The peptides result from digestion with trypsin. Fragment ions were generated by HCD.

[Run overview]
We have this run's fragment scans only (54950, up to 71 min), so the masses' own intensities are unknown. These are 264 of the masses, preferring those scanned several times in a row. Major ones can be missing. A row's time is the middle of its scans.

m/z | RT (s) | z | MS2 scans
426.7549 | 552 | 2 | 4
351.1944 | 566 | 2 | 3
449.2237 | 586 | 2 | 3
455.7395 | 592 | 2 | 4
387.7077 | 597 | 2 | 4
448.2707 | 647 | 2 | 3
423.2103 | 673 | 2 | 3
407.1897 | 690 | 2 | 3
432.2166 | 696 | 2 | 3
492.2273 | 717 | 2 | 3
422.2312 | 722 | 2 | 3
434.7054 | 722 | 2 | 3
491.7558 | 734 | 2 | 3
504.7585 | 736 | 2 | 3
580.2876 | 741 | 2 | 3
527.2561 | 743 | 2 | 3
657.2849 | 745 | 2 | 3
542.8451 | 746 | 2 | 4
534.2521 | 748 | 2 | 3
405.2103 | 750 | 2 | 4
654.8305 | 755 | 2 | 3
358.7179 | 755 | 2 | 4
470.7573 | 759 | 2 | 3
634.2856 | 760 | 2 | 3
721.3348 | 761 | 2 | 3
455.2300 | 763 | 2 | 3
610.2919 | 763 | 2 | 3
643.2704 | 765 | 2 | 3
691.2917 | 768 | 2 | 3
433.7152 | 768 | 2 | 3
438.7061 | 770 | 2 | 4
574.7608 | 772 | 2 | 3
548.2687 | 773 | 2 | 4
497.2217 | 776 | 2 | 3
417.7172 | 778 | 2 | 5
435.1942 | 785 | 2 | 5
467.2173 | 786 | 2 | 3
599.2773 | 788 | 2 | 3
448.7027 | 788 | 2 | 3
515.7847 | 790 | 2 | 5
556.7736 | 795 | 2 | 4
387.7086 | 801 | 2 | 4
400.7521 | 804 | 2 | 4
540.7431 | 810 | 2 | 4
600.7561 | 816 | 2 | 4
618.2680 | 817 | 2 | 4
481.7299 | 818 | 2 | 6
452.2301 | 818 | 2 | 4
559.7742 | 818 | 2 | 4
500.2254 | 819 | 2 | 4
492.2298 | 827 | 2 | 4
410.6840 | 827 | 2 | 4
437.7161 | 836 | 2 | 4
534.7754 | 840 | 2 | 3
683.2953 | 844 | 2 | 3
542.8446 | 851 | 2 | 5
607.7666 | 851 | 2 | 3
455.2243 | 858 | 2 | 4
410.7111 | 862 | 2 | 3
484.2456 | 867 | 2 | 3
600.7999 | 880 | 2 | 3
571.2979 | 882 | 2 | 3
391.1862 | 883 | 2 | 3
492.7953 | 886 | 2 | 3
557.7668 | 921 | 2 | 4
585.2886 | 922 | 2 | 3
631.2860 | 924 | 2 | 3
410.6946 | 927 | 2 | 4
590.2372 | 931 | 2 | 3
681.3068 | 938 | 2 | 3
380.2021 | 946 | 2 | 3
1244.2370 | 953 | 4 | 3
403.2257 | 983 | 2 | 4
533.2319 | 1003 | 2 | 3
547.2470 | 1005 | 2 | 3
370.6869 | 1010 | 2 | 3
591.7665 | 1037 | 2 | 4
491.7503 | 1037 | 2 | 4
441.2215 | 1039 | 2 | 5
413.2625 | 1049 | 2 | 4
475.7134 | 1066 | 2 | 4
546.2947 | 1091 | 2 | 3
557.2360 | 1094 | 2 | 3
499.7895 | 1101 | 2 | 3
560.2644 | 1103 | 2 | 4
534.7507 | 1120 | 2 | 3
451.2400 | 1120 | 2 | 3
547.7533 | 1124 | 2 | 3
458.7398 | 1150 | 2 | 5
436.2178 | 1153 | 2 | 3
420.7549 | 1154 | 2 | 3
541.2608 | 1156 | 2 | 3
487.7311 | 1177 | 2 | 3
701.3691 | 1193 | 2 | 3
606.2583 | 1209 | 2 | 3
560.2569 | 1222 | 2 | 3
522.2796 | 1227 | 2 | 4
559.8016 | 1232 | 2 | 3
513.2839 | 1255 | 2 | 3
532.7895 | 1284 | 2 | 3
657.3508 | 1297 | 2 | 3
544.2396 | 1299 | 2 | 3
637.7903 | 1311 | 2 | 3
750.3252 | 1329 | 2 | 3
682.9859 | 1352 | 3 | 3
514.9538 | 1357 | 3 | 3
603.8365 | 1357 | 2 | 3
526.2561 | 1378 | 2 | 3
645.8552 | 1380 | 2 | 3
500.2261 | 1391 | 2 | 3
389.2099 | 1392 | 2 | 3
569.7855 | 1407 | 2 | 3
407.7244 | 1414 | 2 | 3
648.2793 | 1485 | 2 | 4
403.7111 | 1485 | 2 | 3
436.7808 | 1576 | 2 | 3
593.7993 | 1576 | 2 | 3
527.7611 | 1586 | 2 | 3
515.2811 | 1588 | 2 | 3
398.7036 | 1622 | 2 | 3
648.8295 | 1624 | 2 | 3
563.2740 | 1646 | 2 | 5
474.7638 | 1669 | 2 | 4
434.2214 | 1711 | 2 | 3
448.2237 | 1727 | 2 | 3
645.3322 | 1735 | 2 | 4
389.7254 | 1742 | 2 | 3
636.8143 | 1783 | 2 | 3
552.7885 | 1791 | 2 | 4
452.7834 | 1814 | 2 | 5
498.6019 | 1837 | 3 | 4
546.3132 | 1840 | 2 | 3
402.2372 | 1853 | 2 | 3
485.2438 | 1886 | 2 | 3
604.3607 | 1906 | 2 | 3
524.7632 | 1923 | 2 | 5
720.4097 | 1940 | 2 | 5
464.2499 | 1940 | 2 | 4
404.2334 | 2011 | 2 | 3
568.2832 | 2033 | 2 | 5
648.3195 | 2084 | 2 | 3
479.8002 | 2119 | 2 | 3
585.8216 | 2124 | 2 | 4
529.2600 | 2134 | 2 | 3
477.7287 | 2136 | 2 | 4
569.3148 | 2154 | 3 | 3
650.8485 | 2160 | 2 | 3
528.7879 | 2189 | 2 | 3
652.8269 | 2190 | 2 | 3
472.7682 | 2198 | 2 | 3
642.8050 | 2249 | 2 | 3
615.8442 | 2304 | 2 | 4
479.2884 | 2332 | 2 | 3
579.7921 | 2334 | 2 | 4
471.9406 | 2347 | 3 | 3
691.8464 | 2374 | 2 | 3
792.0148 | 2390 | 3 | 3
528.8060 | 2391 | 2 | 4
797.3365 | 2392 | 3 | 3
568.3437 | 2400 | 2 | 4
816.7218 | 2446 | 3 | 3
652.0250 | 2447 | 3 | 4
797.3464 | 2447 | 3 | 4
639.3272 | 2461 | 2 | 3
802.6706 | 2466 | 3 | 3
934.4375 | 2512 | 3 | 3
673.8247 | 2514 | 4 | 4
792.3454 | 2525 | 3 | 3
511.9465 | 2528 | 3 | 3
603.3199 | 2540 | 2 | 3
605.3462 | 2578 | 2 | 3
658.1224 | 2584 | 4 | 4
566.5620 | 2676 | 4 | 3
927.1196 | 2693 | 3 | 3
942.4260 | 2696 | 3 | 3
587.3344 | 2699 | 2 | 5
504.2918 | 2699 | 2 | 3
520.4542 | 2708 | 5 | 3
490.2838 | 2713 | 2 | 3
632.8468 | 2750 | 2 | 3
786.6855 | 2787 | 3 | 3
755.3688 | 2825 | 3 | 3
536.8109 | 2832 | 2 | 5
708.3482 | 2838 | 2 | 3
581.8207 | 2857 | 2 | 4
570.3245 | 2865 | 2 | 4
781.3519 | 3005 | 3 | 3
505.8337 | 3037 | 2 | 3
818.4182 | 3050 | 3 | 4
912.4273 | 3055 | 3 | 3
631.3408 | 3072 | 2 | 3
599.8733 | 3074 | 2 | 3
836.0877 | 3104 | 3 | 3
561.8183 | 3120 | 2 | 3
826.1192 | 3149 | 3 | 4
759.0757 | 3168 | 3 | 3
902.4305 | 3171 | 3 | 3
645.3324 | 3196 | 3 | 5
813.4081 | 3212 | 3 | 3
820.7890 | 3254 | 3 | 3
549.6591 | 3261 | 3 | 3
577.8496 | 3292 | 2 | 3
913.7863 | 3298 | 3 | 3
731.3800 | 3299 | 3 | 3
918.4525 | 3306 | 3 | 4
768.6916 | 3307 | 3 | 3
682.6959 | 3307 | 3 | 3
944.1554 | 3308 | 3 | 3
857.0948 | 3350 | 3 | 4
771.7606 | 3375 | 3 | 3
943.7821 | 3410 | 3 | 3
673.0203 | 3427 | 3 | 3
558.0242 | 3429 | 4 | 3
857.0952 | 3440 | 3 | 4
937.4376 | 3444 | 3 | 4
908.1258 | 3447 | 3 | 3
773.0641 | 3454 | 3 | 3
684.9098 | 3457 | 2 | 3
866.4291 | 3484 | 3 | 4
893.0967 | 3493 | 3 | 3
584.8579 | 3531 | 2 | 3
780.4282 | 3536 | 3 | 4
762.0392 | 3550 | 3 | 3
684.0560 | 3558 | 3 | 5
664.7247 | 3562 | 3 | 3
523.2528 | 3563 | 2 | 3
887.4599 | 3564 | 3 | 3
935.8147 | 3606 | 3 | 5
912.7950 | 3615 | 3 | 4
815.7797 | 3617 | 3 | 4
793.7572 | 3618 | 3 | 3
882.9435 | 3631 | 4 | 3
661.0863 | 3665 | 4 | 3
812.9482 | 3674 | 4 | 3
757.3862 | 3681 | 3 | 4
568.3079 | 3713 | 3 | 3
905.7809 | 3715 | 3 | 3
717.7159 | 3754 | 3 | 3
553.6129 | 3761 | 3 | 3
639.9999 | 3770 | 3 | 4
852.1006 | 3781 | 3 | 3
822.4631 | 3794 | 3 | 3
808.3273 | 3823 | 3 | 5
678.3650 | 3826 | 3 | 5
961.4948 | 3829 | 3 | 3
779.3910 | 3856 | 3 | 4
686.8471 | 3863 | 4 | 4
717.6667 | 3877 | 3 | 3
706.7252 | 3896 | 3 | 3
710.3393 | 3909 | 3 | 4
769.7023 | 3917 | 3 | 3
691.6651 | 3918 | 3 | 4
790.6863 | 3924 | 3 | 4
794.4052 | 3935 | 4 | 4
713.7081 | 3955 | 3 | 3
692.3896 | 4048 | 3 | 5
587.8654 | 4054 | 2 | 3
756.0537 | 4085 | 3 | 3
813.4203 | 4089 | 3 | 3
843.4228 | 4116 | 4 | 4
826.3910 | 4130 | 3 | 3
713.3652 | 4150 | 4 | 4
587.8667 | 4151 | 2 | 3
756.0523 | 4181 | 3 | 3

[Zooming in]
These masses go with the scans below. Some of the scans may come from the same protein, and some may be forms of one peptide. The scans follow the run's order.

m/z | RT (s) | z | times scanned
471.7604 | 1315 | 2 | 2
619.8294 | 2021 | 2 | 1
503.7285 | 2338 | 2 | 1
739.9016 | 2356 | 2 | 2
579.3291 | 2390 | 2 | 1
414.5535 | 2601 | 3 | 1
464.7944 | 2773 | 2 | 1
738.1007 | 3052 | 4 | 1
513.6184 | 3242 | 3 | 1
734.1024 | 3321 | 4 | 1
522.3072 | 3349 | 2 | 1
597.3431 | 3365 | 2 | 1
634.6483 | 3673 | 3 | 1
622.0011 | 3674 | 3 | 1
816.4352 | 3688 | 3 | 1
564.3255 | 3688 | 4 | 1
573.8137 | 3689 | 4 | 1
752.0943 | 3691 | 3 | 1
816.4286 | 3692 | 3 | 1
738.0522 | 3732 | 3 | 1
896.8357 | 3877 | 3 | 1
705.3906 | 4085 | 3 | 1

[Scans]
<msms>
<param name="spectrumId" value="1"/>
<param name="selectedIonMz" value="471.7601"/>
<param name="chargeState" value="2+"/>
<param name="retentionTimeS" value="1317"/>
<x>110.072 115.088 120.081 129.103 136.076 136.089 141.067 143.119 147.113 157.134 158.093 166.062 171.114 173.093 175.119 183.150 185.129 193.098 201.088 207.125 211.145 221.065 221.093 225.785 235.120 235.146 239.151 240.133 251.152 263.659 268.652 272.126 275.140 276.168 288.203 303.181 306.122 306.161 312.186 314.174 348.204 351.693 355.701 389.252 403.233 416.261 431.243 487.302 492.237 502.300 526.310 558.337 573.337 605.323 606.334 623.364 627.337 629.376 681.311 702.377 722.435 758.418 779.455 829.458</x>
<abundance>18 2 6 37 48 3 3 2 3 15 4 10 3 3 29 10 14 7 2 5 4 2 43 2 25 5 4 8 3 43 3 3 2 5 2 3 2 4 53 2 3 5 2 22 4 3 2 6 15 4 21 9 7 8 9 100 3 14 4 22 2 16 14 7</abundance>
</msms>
Annotated peaks: 110.072 is imm(H), 136.076 is imm(Y), 158.093 is y1-NH3, 175.119 is y1, 193.098 is a2, 207.125 is internal PH-CO, 221.093 is b2, 235.120 is internal PH, 251.152 is internal HL, 263.659 is y4 2+, 276.168 is y2, 303.181 is y5-H2O 2+, 312.186 is y5 2+, 348.204 is internal PHL, 389.252 is y3, 526.310 is y4, 606.334 is y5-NH3, 623.364 is y5, 722.435 is y6, 779.455 is y7
Interpretation: YGVPHLTR
Conf.: firm

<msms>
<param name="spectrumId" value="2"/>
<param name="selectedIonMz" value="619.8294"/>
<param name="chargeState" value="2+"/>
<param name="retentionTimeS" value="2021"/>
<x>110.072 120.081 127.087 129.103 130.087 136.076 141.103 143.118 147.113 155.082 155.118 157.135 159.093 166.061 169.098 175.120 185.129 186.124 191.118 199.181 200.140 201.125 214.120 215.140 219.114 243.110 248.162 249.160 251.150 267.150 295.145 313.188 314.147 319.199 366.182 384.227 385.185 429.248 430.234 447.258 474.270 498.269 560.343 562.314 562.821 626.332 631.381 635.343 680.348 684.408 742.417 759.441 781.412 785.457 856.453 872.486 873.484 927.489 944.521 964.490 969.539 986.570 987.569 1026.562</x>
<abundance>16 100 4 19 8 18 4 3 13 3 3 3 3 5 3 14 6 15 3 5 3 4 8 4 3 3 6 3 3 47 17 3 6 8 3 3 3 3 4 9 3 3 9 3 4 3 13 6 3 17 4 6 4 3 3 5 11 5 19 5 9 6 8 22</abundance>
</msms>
Annotated peaks: 120.081 is imm(F), 129.103 is y1-H2O, 130.087 is y1-NH3, 147.113 is y1, 157.135 is internal AL-CO, 185.129 is internal AL, 191.118 is internal FA-CO, 219.114 is internal FA, 243.110 is internal NQ, 248.162 is y2, 267.150 is a2, 295.145 is b2, 313.188 is internal QAL, 314.147 is internal ANQ, 319.199 is y3, 366.182 is b3, 384.227 is internal ALQA, 385.185 is internal ANQA, 429.248 is y4-H2O, 430.234 is y4-NH3, 447.258 is y4, 560.343 is y5, 631.381 is y6, 742.417 is y7-NH3, 759.441 is y7, 856.453 is y8-NH3, 873.484 is y8, 927.489 is y9-NH3, 944.521 is y9
Interpretation: FFANQALQATK
Conf.: firm

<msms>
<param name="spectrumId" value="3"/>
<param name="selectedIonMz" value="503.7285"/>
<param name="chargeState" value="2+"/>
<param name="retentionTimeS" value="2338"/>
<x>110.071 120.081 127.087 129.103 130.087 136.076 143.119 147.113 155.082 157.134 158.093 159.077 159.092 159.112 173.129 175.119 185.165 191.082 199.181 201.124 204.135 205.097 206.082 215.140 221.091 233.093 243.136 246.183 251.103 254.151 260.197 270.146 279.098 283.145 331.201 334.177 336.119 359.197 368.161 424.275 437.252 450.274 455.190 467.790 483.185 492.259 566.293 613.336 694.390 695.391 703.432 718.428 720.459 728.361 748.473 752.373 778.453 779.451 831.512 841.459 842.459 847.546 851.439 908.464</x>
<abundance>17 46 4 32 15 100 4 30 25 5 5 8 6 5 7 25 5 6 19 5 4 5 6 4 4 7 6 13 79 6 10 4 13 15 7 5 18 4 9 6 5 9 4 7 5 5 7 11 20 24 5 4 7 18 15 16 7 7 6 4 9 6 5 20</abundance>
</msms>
Annotated peaks: 120.081 is imm(F), 129.103 is y1-H2O, 130.087 is y1-NH3, 136.076 is imm(Y), 147.113 is y1, 205.097 is internal GF, 221.091 is internal YG, 246.183 is y2, 251.103 is a2, 279.098 is b2, 336.119 is internal DYG, 368.161 is internal YGF, 450.274 is y4, 483.185 is internal DYGF, 613.336 is y5, 728.361 is y6
Interpretation: DYDYGFVK
Conf.: firm

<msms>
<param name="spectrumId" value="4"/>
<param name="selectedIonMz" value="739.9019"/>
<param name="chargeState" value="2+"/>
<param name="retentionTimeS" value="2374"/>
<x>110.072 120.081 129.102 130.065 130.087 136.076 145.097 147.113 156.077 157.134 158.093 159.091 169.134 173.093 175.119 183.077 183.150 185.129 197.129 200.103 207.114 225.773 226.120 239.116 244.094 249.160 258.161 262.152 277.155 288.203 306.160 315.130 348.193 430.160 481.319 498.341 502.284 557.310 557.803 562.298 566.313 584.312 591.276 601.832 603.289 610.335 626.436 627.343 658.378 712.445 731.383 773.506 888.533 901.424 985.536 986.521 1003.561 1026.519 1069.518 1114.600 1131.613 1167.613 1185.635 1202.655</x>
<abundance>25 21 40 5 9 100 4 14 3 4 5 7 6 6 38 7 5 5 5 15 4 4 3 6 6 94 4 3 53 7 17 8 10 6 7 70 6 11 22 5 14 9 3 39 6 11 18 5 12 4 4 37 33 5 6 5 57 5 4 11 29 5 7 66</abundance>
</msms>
Annotated peaks: 120.081 is imm(F), 136.076 is imm(Y), 157.134 is internal LA-CO, 158.093 is y1-NH3, 175.119 is y1, 185.129 is internal LA, 200.103 is internal AQ, 244.094 is internal QD, 249.160 is a2, 277.155 is b2, 288.203 is y2, 315.130 is internal AQD, 348.193 is b3, 430.160 is internal AQDD, 481.319 is y4-NH3, 498.341 is y4, 502.284 is y8 2+, 557.310 is y9-H2O 2+, 557.803 is y9-NH3 2+, 566.313 is y9 2+, 591.276 is b5, 601.832 is y10 2+, 626.436 is y5, 658.378 is y11 2+, 773.506 is y6, 888.533 is y7, 1003.561 is y8, 1114.600 is y9-NH3, 1131.613 is y9, 1185.635 is y10-NH3, 1202.655 is y10
Interpretation: YLAQDDFKPILR
Conf.: firm

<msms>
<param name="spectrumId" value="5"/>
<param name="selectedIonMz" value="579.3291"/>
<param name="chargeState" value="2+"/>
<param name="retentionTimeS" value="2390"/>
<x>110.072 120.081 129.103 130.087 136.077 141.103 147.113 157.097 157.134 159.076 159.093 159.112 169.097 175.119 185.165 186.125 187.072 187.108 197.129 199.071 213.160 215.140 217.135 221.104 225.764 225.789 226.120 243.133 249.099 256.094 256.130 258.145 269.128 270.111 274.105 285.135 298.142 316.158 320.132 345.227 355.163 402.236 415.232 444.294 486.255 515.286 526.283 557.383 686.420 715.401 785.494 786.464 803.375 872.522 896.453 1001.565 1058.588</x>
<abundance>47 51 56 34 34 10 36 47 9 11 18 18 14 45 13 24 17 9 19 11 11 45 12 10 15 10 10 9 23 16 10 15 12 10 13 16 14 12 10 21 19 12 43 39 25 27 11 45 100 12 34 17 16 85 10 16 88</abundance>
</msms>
Annotated peaks: 129.103 is a2, 157.097 is b2, 175.119 is y1, 258.145 is a3, 345.227 is y3, 444.294 is y4, 486.255 is b5, 557.383 is y5, 872.522 is y8, 1001.565 is y9, 1058.588 is y10
Interpretation: VGETVDIVGLR
Conf.: firm

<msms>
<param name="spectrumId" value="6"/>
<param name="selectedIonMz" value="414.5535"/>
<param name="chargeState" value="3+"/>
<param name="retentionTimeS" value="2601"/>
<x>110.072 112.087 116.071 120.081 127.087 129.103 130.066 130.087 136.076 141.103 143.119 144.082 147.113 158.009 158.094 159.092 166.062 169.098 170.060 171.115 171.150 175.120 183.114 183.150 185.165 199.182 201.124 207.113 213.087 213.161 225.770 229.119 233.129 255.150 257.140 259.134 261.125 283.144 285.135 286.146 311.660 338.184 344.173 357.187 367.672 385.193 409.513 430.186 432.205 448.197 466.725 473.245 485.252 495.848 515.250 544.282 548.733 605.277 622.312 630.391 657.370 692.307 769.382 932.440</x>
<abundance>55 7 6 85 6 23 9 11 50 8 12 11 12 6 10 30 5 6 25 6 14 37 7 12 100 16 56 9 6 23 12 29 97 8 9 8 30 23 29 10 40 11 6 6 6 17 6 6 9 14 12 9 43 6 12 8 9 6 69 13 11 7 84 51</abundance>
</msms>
Annotated peaks: 110.072 is imm(H), 112.087 is imm(R-NH3), 120.081 is imm(F), 136.076 is imm(Y), 158.094 is y1-NH3, 175.120 is y1, 185.165 is a2, 213.161 is b2, 233.129 is internal PY-CO, 257.140 is internal FH-CO, 261.125 is internal PY, 285.135 is internal FH, 311.660 is y4 2+, 338.184 is y2, 385.193 is y5 2+, 432.205 is internal FHF, 448.197 is internal YFH, 466.725 is y6 2+, 485.252 is y3, 515.250 is y7 2+, 605.277 is y4-NH3, 622.312 is y4, 769.382 is y5, 932.440 is y6
Interpretation: VLPYFHFYR
Conf.: firm

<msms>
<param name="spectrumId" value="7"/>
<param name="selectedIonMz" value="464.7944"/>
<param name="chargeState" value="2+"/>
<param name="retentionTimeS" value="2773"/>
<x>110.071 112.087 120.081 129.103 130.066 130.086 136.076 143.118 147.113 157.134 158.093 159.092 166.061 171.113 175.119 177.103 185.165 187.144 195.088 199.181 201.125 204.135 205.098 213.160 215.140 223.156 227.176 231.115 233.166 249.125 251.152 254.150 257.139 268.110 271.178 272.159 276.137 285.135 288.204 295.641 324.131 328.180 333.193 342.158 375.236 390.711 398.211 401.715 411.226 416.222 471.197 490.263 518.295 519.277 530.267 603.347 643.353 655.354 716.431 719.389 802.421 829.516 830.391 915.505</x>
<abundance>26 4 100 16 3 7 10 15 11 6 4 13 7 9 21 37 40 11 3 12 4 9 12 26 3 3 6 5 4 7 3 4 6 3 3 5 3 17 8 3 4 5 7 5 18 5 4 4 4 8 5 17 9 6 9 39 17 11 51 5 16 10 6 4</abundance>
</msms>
Annotated peaks: 112.087 is imm(R-NH3), 158.093 is y1-NH3, 175.119 is y1, 185.165 is a2, 213.160 is b2, 271.178 is y2-NH3, 288.204 is y2, 375.236 is y3, 490.263 is y4, 603.347 is y5, 716.431 is y6, 829.516 is y7
Interpretation: VLILDSIR
Conf.: firm

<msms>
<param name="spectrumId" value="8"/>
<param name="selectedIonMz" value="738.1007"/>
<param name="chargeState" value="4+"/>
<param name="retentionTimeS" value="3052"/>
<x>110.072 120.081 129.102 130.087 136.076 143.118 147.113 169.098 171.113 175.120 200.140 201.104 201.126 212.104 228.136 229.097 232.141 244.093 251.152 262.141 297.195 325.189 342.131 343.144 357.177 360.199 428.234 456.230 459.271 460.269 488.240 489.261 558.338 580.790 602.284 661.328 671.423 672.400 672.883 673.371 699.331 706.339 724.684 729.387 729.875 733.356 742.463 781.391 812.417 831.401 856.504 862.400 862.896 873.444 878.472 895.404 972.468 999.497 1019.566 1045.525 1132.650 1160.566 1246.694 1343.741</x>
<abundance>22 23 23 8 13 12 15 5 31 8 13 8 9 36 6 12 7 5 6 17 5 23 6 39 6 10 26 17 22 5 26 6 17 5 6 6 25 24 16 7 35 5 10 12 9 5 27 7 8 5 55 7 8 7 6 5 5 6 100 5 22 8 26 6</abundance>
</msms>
Annotated peaks: 110.072 is imm(H), 120.081 is imm(F), 129.102 is y1-H2O, 130.087 is y1-NH3, 143.118 is a2, 147.113 is y1, 171.113 is b2, 244.093 is internal GAD, 262.141 is y2, 325.189 is internal LNP, 342.131 is internal PED, 357.177 is b4, 488.240 is y4, 580.790 is y10 2+, 602.284 is y5, 699.331 is y6, 812.417 is y7, 831.401 is y22 3+, 862.400 is y15 2+, 862.896 is y15 2+ M+1, 895.404 is b17 2+, 999.497 is b10, 1045.525 is y9-H2O, 1160.566 is y10
Interpretation: LGADTFGSLHLNPDGM[Oxidation]FPNHIPNPEDK
Conf.: good
Probably co-isolated: MPNIYNALVVQGR, 2+, precursor 737.89. Ions: 175.120 is y1, 232.141 is y2, 343.144 is b3, 360.199 is y3, 456.230 is b4, 459.271 is y4, 558.338 is y5, 671.423 is y6, 742.463 is y7, 856.504 is y8, 1019.566 is y9, 1132.650 is y10, 1246.694 is y11, 1343.741 is y12

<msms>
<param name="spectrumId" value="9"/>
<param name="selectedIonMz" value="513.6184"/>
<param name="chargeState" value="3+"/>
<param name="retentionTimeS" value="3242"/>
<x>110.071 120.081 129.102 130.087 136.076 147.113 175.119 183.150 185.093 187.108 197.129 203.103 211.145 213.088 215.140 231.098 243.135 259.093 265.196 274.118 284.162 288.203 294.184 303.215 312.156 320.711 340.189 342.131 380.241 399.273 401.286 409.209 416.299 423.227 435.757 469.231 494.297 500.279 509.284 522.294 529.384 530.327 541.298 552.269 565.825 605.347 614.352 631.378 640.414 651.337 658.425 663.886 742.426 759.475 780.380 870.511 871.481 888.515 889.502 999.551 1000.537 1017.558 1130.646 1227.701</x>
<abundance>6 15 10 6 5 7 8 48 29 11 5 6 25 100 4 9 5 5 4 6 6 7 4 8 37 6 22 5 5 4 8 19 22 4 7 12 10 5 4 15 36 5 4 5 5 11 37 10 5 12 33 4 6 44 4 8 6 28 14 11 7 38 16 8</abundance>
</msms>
Annotated peaks: 129.102 is y1-H2O, 130.087 is y1-NH3, 147.113 is y1, 183.150 is internal PL-CO, 185.093 is a2, 197.129 is internal VP, 203.103 is internal ET-CO, 211.145 is internal PL, 213.088 is b2, 215.140 is internal LE-CO, 231.098 is internal ET, 243.135 is internal LE, 259.093 is internal EE, 265.196 is y4 2+, 284.162 is a3, 303.215 is y2, 312.156 is b3, 320.711 is y5-H2O 2+, 340.189 is internal PLE, 380.241 is y6 2+, 399.273 is y3-NH3, 409.209 is b4, 416.299 is y3, 435.757 is y7-H2O 2+, 469.231 is internal PLEE, 494.297 is a5, 500.279 is y8-H2O 2+, 509.284 is y8 2+, 522.294 is b5, 529.384 is y4, 565.825 is y9 2+, 605.347 is y10-H2O 2+, 614.352 is y10 2+, 640.414 is y5-H2O, 651.337 is b6, 658.425 is y5, 663.886 is y11 2+, 759.475 is y6, 780.380 is b7, 870.511 is y7-H2O, 888.515 is y7, 999.551 is y8-H2O, 1000.537 is y8-NH3, 1017.558 is y8, 1130.646 is y9, 1227.701 is y10
Interpretation: PDVPLEETEILRK
Conf.: firm

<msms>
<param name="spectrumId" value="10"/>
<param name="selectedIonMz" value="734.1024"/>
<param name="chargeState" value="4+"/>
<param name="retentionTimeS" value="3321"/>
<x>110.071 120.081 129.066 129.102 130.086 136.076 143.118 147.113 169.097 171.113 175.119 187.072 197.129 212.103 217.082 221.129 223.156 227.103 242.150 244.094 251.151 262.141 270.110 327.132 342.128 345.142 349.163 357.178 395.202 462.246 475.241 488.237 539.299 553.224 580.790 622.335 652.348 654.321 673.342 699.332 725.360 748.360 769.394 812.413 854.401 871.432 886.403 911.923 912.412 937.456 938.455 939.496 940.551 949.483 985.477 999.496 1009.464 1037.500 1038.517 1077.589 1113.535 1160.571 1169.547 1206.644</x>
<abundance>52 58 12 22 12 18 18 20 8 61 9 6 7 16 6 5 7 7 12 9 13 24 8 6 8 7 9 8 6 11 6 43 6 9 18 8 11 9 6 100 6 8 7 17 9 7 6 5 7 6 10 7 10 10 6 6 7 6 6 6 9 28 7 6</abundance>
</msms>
Relative to scan 8, the neutral mass is about 15.99 Da lighter. The peaks in common include that scan's b10, y1, y2, y4, y6, y7, y10 and y10 2+. Moved by the same mass, divided by the ion's charge: scan 8's y15 2+ to 854.401.
Annotated peaks: 110.071 is imm(H), 120.081 is imm(F), 129.066 is internal GA, 129.102 is y1-H2O, 130.086 is y1-NH3, 143.118 is a2, 147.113 is y1, 171.113 is b2, 187.072 is internal AD, 212.103 is internal NP, 217.082 is internal DT, 223.156 is internal LH-CO, 227.103 is internal PE, 242.150 is b3, 244.094 is internal GAD, 251.151 is internal LH, 262.141 is y2, 270.110 is internal PDG, 327.132 is internal NPD, 342.128 is internal PED, 345.142 is internal GADT, 349.163 is internal PNH, 357.178 is b4, 395.202 is internal GSLH, 462.246 is internal HLNP, 475.241 is y8 2+, 488.237 is y4, 553.224 is internal PNPED, 580.790 is y10 2+, 654.321 is y11 2+, 673.342 is internal PNHIPN, 699.332 is y6, 748.360 is b15 2+, 812.413 is y7, 854.401 is y15 2+, 949.483 is y8, 999.496 is b10, 1160.571 is y10
Interpretation: LGADTFGSLHLNPDGMFPNHIPNPEDK
Conf.: firm

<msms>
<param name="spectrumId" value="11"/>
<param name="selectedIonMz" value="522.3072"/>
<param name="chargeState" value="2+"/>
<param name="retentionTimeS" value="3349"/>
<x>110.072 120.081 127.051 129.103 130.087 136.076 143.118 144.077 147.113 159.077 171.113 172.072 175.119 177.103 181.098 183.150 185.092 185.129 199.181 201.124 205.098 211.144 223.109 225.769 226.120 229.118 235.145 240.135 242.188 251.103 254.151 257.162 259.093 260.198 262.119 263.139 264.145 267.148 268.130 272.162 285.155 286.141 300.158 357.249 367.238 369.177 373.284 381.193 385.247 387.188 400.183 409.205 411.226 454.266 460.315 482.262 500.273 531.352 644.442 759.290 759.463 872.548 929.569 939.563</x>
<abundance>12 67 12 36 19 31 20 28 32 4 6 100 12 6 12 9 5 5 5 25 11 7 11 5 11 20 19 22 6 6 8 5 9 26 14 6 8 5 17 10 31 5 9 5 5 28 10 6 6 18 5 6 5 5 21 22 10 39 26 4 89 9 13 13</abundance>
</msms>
Annotated peaks: 129.103 is y1-H2O, 130.087 is y1-NH3, 143.118 is internal GI-CO, 144.077 is a2, 147.113 is y1, 159.077 is internal AS, 171.113 is internal GI, 172.072 is b2, 185.129 is internal IA, 201.124 is internal SL, 229.118 is internal ID, 242.188 is y2-H2O, 254.151 is internal IAS-H2O, 257.162 is a3, 260.198 is y2, 267.148 is b3-H2O, 268.130 is b3-NH3, 272.162 is internal IAS, 285.155 is b3, 286.141 is internal GID, 300.158 is internal DIA, 373.284 is y3, 385.247 is internal IASL, 387.188 is internal DIAS, 400.183 is b4, 460.315 is y4, 531.352 is y5, 644.442 is y6, 759.463 is y7, 872.548 is y8, 929.569 is y9
Interpretation: NGIDIASLLK
Conf.: tentative
Alternatives: NGLDIASLLK, tentative
Leucine and isoleucine cannot be told apart here.

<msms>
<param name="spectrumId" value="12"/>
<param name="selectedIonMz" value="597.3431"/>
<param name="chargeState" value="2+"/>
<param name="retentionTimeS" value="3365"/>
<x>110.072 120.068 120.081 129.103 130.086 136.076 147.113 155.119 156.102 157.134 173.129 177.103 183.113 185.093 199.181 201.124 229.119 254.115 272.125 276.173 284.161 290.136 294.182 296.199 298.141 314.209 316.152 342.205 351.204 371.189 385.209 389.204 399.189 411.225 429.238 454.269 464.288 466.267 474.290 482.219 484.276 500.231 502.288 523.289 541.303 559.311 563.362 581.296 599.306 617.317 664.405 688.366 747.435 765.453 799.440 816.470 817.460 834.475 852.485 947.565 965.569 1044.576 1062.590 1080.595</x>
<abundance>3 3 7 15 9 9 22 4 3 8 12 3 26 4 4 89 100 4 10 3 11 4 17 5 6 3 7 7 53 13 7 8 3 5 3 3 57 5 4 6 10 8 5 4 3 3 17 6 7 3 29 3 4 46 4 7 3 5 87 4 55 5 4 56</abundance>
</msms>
Annotated peaks: 120.081 is imm(F), 129.103 is y1-H2O, 130.086 is y1-NH3, 147.113 is y1, 201.124 is a2, 229.119 is b2, 272.125 is internal STT-H2O, 276.173 is y2-H2O, 290.136 is internal STT, 294.182 is y2, 298.141 is internal DLS-H2O, 314.209 is a3, 316.152 is internal DLS, 342.205 is b3, 351.204 is y3, 389.204 is internal STTV, 411.225 is b4-H2O, 429.238 is b4, 464.288 is y4, 563.362 is y5, 664.405 is y6, 747.435 is y7-H2O, 765.453 is y7, 834.475 is y8-H2O, 852.485 is y8, 947.565 is y9-H2O, 965.569 is y9, 1062.590 is y10-H2O, 1080.595 is y10
Interpretation: IDLSTTVLGFK
Conf.: firm

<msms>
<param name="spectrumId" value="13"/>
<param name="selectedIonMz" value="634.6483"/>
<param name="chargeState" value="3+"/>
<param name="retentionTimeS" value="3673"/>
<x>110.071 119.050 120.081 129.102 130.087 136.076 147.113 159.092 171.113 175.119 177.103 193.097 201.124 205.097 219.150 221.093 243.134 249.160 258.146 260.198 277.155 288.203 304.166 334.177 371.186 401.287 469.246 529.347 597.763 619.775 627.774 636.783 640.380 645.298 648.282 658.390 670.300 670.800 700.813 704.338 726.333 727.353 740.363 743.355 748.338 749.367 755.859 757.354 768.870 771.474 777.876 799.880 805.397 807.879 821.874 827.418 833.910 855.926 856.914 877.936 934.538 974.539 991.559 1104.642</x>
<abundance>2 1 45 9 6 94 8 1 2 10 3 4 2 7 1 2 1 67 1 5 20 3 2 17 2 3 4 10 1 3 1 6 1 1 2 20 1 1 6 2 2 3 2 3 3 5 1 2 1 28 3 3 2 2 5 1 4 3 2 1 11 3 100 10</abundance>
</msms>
Annotated peaks: 120.081 is imm(F), 129.102 is y1-H2O, 130.087 is y1-NH3, 147.113 is y1, 177.103 is a2, 205.097 is b2, 260.198 is y2, 304.166 is b3, 740.363 is y13-H2O 2+, 749.367 is y13 2+, 877.936 is y16 2+
Interpretation: FGVTPTFLANADQLEIK with a calcium ion in place of two protons (+37.947 Da) (unlocalised)
Conf.: tentative

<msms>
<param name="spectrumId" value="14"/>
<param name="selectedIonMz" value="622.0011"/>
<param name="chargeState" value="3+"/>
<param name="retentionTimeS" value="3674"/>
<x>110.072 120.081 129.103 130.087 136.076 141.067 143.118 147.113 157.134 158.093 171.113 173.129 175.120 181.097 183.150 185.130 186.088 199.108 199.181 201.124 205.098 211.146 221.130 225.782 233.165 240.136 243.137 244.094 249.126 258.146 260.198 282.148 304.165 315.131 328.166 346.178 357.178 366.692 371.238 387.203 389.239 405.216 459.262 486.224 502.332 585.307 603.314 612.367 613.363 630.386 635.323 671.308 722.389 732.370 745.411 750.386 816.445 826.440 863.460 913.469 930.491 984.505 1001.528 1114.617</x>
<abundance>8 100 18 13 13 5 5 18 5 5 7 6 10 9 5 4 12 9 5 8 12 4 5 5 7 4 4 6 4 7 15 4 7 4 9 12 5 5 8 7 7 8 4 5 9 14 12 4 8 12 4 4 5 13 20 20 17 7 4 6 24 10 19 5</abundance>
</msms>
Annotated peaks: 120.081 is imm(F), 129.103 is y1-H2O, 130.087 is y1-NH3, 147.113 is y1, 157.134 is internal LA-CO, 158.093 is internal AN-CO, 171.113 is internal TP-CO, 173.129 is internal VT-CO, 181.097 is internal TP-H2O, 185.130 is internal LA, 186.088 is internal AN, 199.108 is internal TP, 201.124 is internal VT, 205.098 is b2, 221.130 is internal TF-CO, 240.136 is internal GVT-H2O, 243.137 is internal LE, 244.094 is internal DQ, 249.126 is internal TF, 258.146 is internal GVT, 260.198 is y2, 304.165 is b3, 315.131 is internal ADQ, 328.166 is internal PTF-H2O, 346.178 is internal PTF, 357.178 is internal DQL, 387.203 is b4-H2O, 389.239 is y3, 405.216 is b4, 459.262 is internal PTFL, 486.224 is internal DQLE, 502.332 is y4, 585.307 is b6-H2O, 603.314 is b6, 612.367 is y5-H2O, 613.363 is y5-NH3, 630.386 is y5, 722.389 is a7, 732.370 is b7-H2O, 745.411 is y6, 750.386 is b7, 816.445 is y7, 863.460 is b8, 913.469 is y8-NH3, 930.491 is y8, 984.505 is y9-NH3, 1001.528 is y9, 1114.617 is y10
Interpretation: FGVTPTFLANADQLEIK
Conf.: firm

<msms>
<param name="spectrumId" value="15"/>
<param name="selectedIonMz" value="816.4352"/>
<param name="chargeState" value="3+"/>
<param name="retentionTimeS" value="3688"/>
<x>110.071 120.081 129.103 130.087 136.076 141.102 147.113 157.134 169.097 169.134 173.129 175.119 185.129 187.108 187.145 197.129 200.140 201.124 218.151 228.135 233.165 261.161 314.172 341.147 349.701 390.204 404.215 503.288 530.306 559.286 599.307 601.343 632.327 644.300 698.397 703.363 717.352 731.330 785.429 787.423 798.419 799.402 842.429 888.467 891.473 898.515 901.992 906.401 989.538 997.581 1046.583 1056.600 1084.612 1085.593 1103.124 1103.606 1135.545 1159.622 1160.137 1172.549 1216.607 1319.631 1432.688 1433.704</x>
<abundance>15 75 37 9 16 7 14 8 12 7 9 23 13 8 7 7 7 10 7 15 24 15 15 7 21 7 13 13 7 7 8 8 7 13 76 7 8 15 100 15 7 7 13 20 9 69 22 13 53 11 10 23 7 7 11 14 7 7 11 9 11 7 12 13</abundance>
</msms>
Annotated peaks: 110.071 is imm(H), 120.081 is imm(F), 141.102 is internal PA-CO, 169.097 is internal PA, 173.129 is internal IS-CO, 175.119 is y1, 187.108 is internal SV, 200.140 is internal NL-CO, 201.124 is internal IS, 228.135 is internal NL, 233.165 is a2, 261.161 is b2, 349.701 is y6 2+, 390.204 is b3, 530.306 is y4, 601.343 is y5, 698.397 is y6, 785.429 is y7, 787.423 is b6, 888.467 is b7, 898.515 is y8, 997.581 is y9, 1084.612 is y10, 1216.607 is b11, 1432.688 is b13-H2O
Interpretation: IFEFLHTPSSGFSVISPANLQR
Conf.: good

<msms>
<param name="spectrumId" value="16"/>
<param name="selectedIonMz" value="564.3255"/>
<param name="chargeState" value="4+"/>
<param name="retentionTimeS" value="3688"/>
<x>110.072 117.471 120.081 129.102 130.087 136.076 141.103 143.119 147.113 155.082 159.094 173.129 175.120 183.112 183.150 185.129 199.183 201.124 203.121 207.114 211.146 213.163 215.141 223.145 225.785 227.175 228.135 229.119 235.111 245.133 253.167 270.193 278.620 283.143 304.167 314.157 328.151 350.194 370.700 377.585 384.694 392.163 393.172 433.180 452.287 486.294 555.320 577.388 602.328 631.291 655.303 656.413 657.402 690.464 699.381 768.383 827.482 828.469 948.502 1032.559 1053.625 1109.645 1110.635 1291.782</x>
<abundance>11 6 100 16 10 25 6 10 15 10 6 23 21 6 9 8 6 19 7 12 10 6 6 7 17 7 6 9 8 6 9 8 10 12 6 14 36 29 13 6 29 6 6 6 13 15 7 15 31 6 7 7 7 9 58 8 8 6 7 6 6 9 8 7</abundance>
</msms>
Annotated peaks: 120.081 is imm(F), 175.120 is y1, 253.167 is b2-NH3, 270.193 is b2, 283.143 is internal PGQ, 304.167 is y2, 350.194 is y6 2+, 555.320 is b10 2+, 577.388 is b5, 602.328 is y5, 690.464 is b6, 699.381 is y6, 1032.559 is y9, 1109.645 is b10
Interpretation: IRPPLISFQGISFVPGQIER
Conf.: good

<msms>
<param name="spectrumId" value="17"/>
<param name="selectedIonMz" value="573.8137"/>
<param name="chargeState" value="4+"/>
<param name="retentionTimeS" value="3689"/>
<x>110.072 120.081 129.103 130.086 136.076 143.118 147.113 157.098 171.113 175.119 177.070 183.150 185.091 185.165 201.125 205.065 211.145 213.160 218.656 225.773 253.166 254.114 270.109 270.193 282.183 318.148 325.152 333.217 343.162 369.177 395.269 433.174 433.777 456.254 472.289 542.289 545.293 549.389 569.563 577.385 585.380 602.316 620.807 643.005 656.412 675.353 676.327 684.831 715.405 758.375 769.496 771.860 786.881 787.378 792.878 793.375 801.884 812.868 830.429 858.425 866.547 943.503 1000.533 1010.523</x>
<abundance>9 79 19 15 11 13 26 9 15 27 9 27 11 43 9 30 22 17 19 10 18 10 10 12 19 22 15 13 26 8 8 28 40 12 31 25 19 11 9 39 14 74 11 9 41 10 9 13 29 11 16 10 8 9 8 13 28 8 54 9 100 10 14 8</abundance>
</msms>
Annotated peaks: 120.081 is imm(F), 175.119 is y1, 253.166 is b2-NH3, 270.193 is b2, 369.177 is y6 2+, 549.389 is a5, 569.563 is p-NH3 4+, 577.385 is b5, 620.807 is y11 2+, 676.327 is y12-NH3 2+, 684.831 is y12 2+, 758.375 is y13 2+, 792.878 is y14-H2O 2+, 793.375 is y14-NH3 2+, 801.884 is y14 2+, 858.425 is y15 2+
Interpretation: IRPPLISFQGISFVPGQIER plus a potassium ion in place of a proton (+37.956 Da), site not determined
Conf.: tentative

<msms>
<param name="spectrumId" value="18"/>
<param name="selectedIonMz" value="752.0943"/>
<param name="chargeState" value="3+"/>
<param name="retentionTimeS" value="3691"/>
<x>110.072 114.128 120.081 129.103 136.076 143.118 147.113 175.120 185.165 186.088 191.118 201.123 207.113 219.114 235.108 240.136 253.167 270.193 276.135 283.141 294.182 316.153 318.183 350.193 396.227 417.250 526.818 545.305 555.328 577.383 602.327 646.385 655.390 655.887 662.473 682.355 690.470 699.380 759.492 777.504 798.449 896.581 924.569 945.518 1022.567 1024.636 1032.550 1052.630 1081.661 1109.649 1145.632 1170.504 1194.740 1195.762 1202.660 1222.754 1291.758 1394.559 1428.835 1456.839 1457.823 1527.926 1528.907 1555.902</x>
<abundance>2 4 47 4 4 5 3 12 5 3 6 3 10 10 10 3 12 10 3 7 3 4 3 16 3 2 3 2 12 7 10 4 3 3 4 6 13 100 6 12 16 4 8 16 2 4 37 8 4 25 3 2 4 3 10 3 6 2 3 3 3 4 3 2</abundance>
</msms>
Same neutral mass as scan 16, in a different charge state and at about the same time. The peaks in common include scan 16's b6, b10, b10 2+, y1, y5, y6, y6 2+ and y9.
Annotated peaks: 120.081 is imm(F), 175.120 is y1, 186.088 is internal QG, 201.123 is internal IS, 207.113 is internal SF-CO, 235.108 is internal SF, 253.167 is b2-NH3, 270.193 is b2, 276.135 is internal FQ, 283.141 is internal PGQ, 350.193 is y6 2+, 396.227 is internal PGQI, 417.250 is y3, 526.818 is b9 2+, 545.305 is y4, 555.328 is b10 2+, 577.383 is b5, 602.327 is y5, 646.385 is b12-H2O 2+, 655.390 is b12 2+, 655.887 is b12 2+ M+1, 662.473 is a6, 682.355 is y6-NH3, 690.470 is b6, 699.380 is y6, 759.492 is b7-H2O, 777.504 is b7, 798.449 is y7, 924.569 is b8, 945.518 is y8, 1024.636 is a9, 1032.550 is y9, 1052.630 is b9, 1081.661 is a10, 1109.649 is b10, 1145.632 is y10, 1202.660 is y11, 1291.758 is b12-H2O, 1428.835 is a13, 1456.839 is b13, 1555.902 is b14
Interpretation: IRPPLISFQGISFVPGQIER
Conf.: firm

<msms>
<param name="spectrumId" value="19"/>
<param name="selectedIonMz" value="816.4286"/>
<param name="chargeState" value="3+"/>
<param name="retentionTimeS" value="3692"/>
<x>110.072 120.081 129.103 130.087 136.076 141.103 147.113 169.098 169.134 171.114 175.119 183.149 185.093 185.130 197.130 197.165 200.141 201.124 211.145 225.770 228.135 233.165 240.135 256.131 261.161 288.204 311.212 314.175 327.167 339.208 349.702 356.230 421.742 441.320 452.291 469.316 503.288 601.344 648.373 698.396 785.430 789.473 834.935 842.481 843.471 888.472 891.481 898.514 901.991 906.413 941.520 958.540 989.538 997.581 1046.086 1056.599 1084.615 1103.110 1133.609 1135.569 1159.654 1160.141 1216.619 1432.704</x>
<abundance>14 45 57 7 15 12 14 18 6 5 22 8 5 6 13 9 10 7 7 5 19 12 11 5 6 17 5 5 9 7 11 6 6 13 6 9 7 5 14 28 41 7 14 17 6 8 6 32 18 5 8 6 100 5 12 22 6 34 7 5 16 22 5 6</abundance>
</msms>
The same precursor as scan 15 and at about the same time. Shared peaks include that scan's y1, y5, y6, y6 2+, y7, y8, y9 and y10.
Annotated peaks: 110.072 is imm(H), 120.081 is imm(F), 175.119 is y1, 233.165 is a2, 256.131 is internal SPA, 261.161 is b2, 349.702 is y6 2+, 601.344 is y5, 698.396 is y6, 785.430 is y7, 888.472 is b7, 898.514 is y8, 997.581 is y9, 1084.615 is y10, 1432.704 is b13-H2O
Interpretation: IFEFLHTPSSGFSVISPANLQR
Conf.: good

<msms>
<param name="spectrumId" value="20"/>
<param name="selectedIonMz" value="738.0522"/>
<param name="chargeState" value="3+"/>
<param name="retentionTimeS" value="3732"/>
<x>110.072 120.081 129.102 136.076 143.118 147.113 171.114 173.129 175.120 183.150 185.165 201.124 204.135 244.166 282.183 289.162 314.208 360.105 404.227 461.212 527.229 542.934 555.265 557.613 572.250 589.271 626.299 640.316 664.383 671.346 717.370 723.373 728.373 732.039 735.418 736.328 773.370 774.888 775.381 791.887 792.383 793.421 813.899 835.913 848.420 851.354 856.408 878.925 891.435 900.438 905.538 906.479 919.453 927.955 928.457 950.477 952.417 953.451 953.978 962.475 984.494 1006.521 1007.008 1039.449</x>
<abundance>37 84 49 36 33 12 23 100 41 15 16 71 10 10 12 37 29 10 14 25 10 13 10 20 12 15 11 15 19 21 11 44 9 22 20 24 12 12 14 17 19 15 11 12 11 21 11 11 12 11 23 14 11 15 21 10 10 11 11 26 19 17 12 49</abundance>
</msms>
Annotated peaks: 120.081 is imm(F), 173.129 is a2, 175.120 is y1, 201.124 is b2, 314.208 is b3, 404.227 is y4, 664.383 is y6, 671.346 is y20 3+, 735.418 is y7, 891.435 is y18-H2O 2+, 900.438 is y18 2+, 1006.521 is y20 2+
Interpretation: TVLVEPTSGNTGIGLAFIAASR and a potassium ion in place of a proton (+37.956 Da), position not fixed by the fragments
Conf.: tentative

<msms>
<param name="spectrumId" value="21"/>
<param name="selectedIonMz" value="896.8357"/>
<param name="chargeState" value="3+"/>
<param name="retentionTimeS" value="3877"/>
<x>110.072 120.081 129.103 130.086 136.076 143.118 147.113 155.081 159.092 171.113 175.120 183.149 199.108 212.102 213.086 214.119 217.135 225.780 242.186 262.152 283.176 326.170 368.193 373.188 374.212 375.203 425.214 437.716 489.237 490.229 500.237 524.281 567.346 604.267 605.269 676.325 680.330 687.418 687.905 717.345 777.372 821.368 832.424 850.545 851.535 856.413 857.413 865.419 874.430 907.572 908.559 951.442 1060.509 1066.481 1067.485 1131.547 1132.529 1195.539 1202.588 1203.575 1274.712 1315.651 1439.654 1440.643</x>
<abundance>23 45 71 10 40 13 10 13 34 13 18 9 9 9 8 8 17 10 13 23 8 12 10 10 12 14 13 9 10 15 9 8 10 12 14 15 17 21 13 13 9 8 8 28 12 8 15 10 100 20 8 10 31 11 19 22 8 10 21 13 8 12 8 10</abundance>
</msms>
Annotated peaks: 129.103 is y1-H2O, 130.086 is y1-NH3, 143.118 is a2, 147.113 is y1, 155.081 is internal GP, 159.092 is imm(W), 171.113 is b2, 199.108 is internal PT, 212.102 is internal GPG, 213.086 is internal PD, 214.119 is internal VN, 242.186 is internal LK, 326.170 is internal PDI, 368.193 is internal PGVN, 375.203 is y3, 437.716 is y8 2+, 490.229 is y4, 500.237 is internal PTSVD, 676.325 is y6, 687.418 is b14 2+, 777.372 is y7, 850.545 is b8, 856.413 is y8-H2O, 857.413 is y8-NH3, 874.430 is y8, 907.572 is b9, 1060.509 is y9, 1131.547 is y10, 1202.588 is y11, 1315.651 is y12
Interpretation: GILKPDIIGPGVNVLAAWPTSVDNNK
Conf.: good

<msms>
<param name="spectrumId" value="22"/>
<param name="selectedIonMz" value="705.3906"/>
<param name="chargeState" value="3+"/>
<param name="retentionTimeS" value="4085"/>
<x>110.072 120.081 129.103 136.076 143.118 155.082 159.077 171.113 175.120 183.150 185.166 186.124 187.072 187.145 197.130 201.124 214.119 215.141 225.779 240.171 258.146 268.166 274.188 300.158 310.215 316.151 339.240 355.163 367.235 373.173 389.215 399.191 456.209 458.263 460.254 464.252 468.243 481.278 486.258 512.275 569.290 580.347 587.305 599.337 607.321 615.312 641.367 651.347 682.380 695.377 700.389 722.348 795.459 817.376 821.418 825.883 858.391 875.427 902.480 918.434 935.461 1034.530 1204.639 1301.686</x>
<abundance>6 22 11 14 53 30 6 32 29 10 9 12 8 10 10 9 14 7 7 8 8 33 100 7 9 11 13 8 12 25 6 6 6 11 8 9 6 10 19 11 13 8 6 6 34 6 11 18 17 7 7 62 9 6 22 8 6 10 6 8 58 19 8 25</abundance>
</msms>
Annotated peaks: 120.081 is imm(F), 143.118 is a2, 155.082 is internal PG, 159.077 is internal AD-CO, 171.113 is b2, 175.120 is y1, 186.124 is internal VN-CO, 187.072 is internal AD, 187.145 is internal IT-CO, 197.130 is internal IT-H2O, 201.124 is internal IS, 214.119 is internal VN, 215.141 is internal IT, 258.146 is b3, 268.166 is internal IPG, 274.188 is y2, 316.151 is internal ISD, 355.163 is b4-H2O, 367.235 is internal PGLV, 373.173 is b4, 389.215 is y3, 458.263 is a5, 460.254 is y4, 468.243 is b5-H2O, 481.278 is internal PGLVN, 486.258 is b5, 580.347 is internal PGLVNV, 599.337 is b6, 607.321 is y5, 651.347 is y12 2+, 682.380 is b7-H2O, 700.389 is b7, 722.348 is y6, 795.459 is b8-H2O, 821.418 is y7, 918.434 is y8-NH3, 935.461 is y8, 1034.530 is y9, 1204.639 is y11, 1301.686 is y12
Interpretation: GISDIITIPGLVNVDFADVR
Conf.: firm

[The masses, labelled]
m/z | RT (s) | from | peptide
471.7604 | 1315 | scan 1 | YGVPHLTR
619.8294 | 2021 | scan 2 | FFANQALQATK
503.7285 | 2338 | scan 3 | DYDYGFVK
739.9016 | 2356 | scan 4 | YLAQDDFKPILR
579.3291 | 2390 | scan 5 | VGETVDIVGLR
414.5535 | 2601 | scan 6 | VLPYFHFYR
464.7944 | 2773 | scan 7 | VLILDSIR
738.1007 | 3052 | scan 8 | LGADTFGSLHLNPDGM[Oxidation]FPNHIPNPEDK
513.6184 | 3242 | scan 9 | PDVPLEETEILRK
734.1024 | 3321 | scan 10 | LGADTFGSLHLNPDGMFPNHIPNPEDK
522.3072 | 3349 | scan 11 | NGIDIASLLK (I or L uncertain)
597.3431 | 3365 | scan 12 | IDLSTTVLGFK
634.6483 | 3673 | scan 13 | FGVTPTFLANADQLEIK, carrying a calcium ion in place of two protons (+37.947 Da) at an undetermined site (only a guess)
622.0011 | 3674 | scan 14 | FGVTPTFLANADQLEIK
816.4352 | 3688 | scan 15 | IFEFLHTPSSGFSVISPANLQR
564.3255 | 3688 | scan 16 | IRPPLISFQGISFVPGQIER
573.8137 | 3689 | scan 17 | IRPPLISFQGISFVPGQIER plus a potassium ion in place of a proton (+37.956 Da), site not determined (only a guess)
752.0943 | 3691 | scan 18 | IRPPLISFQGISFVPGQIER
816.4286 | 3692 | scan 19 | IFEFLHTPSSGFSVISPANLQR
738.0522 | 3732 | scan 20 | TVLVEPTSGNTGIGLAFIAASR with a potassium ion in place of a proton (+37.956 Da) (unlocalised) (only a guess)
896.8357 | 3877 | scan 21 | GILKPDIIGPGVNVLAAWPTSVDNNK
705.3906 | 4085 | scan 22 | GISDIITIPGLVNVDFADVR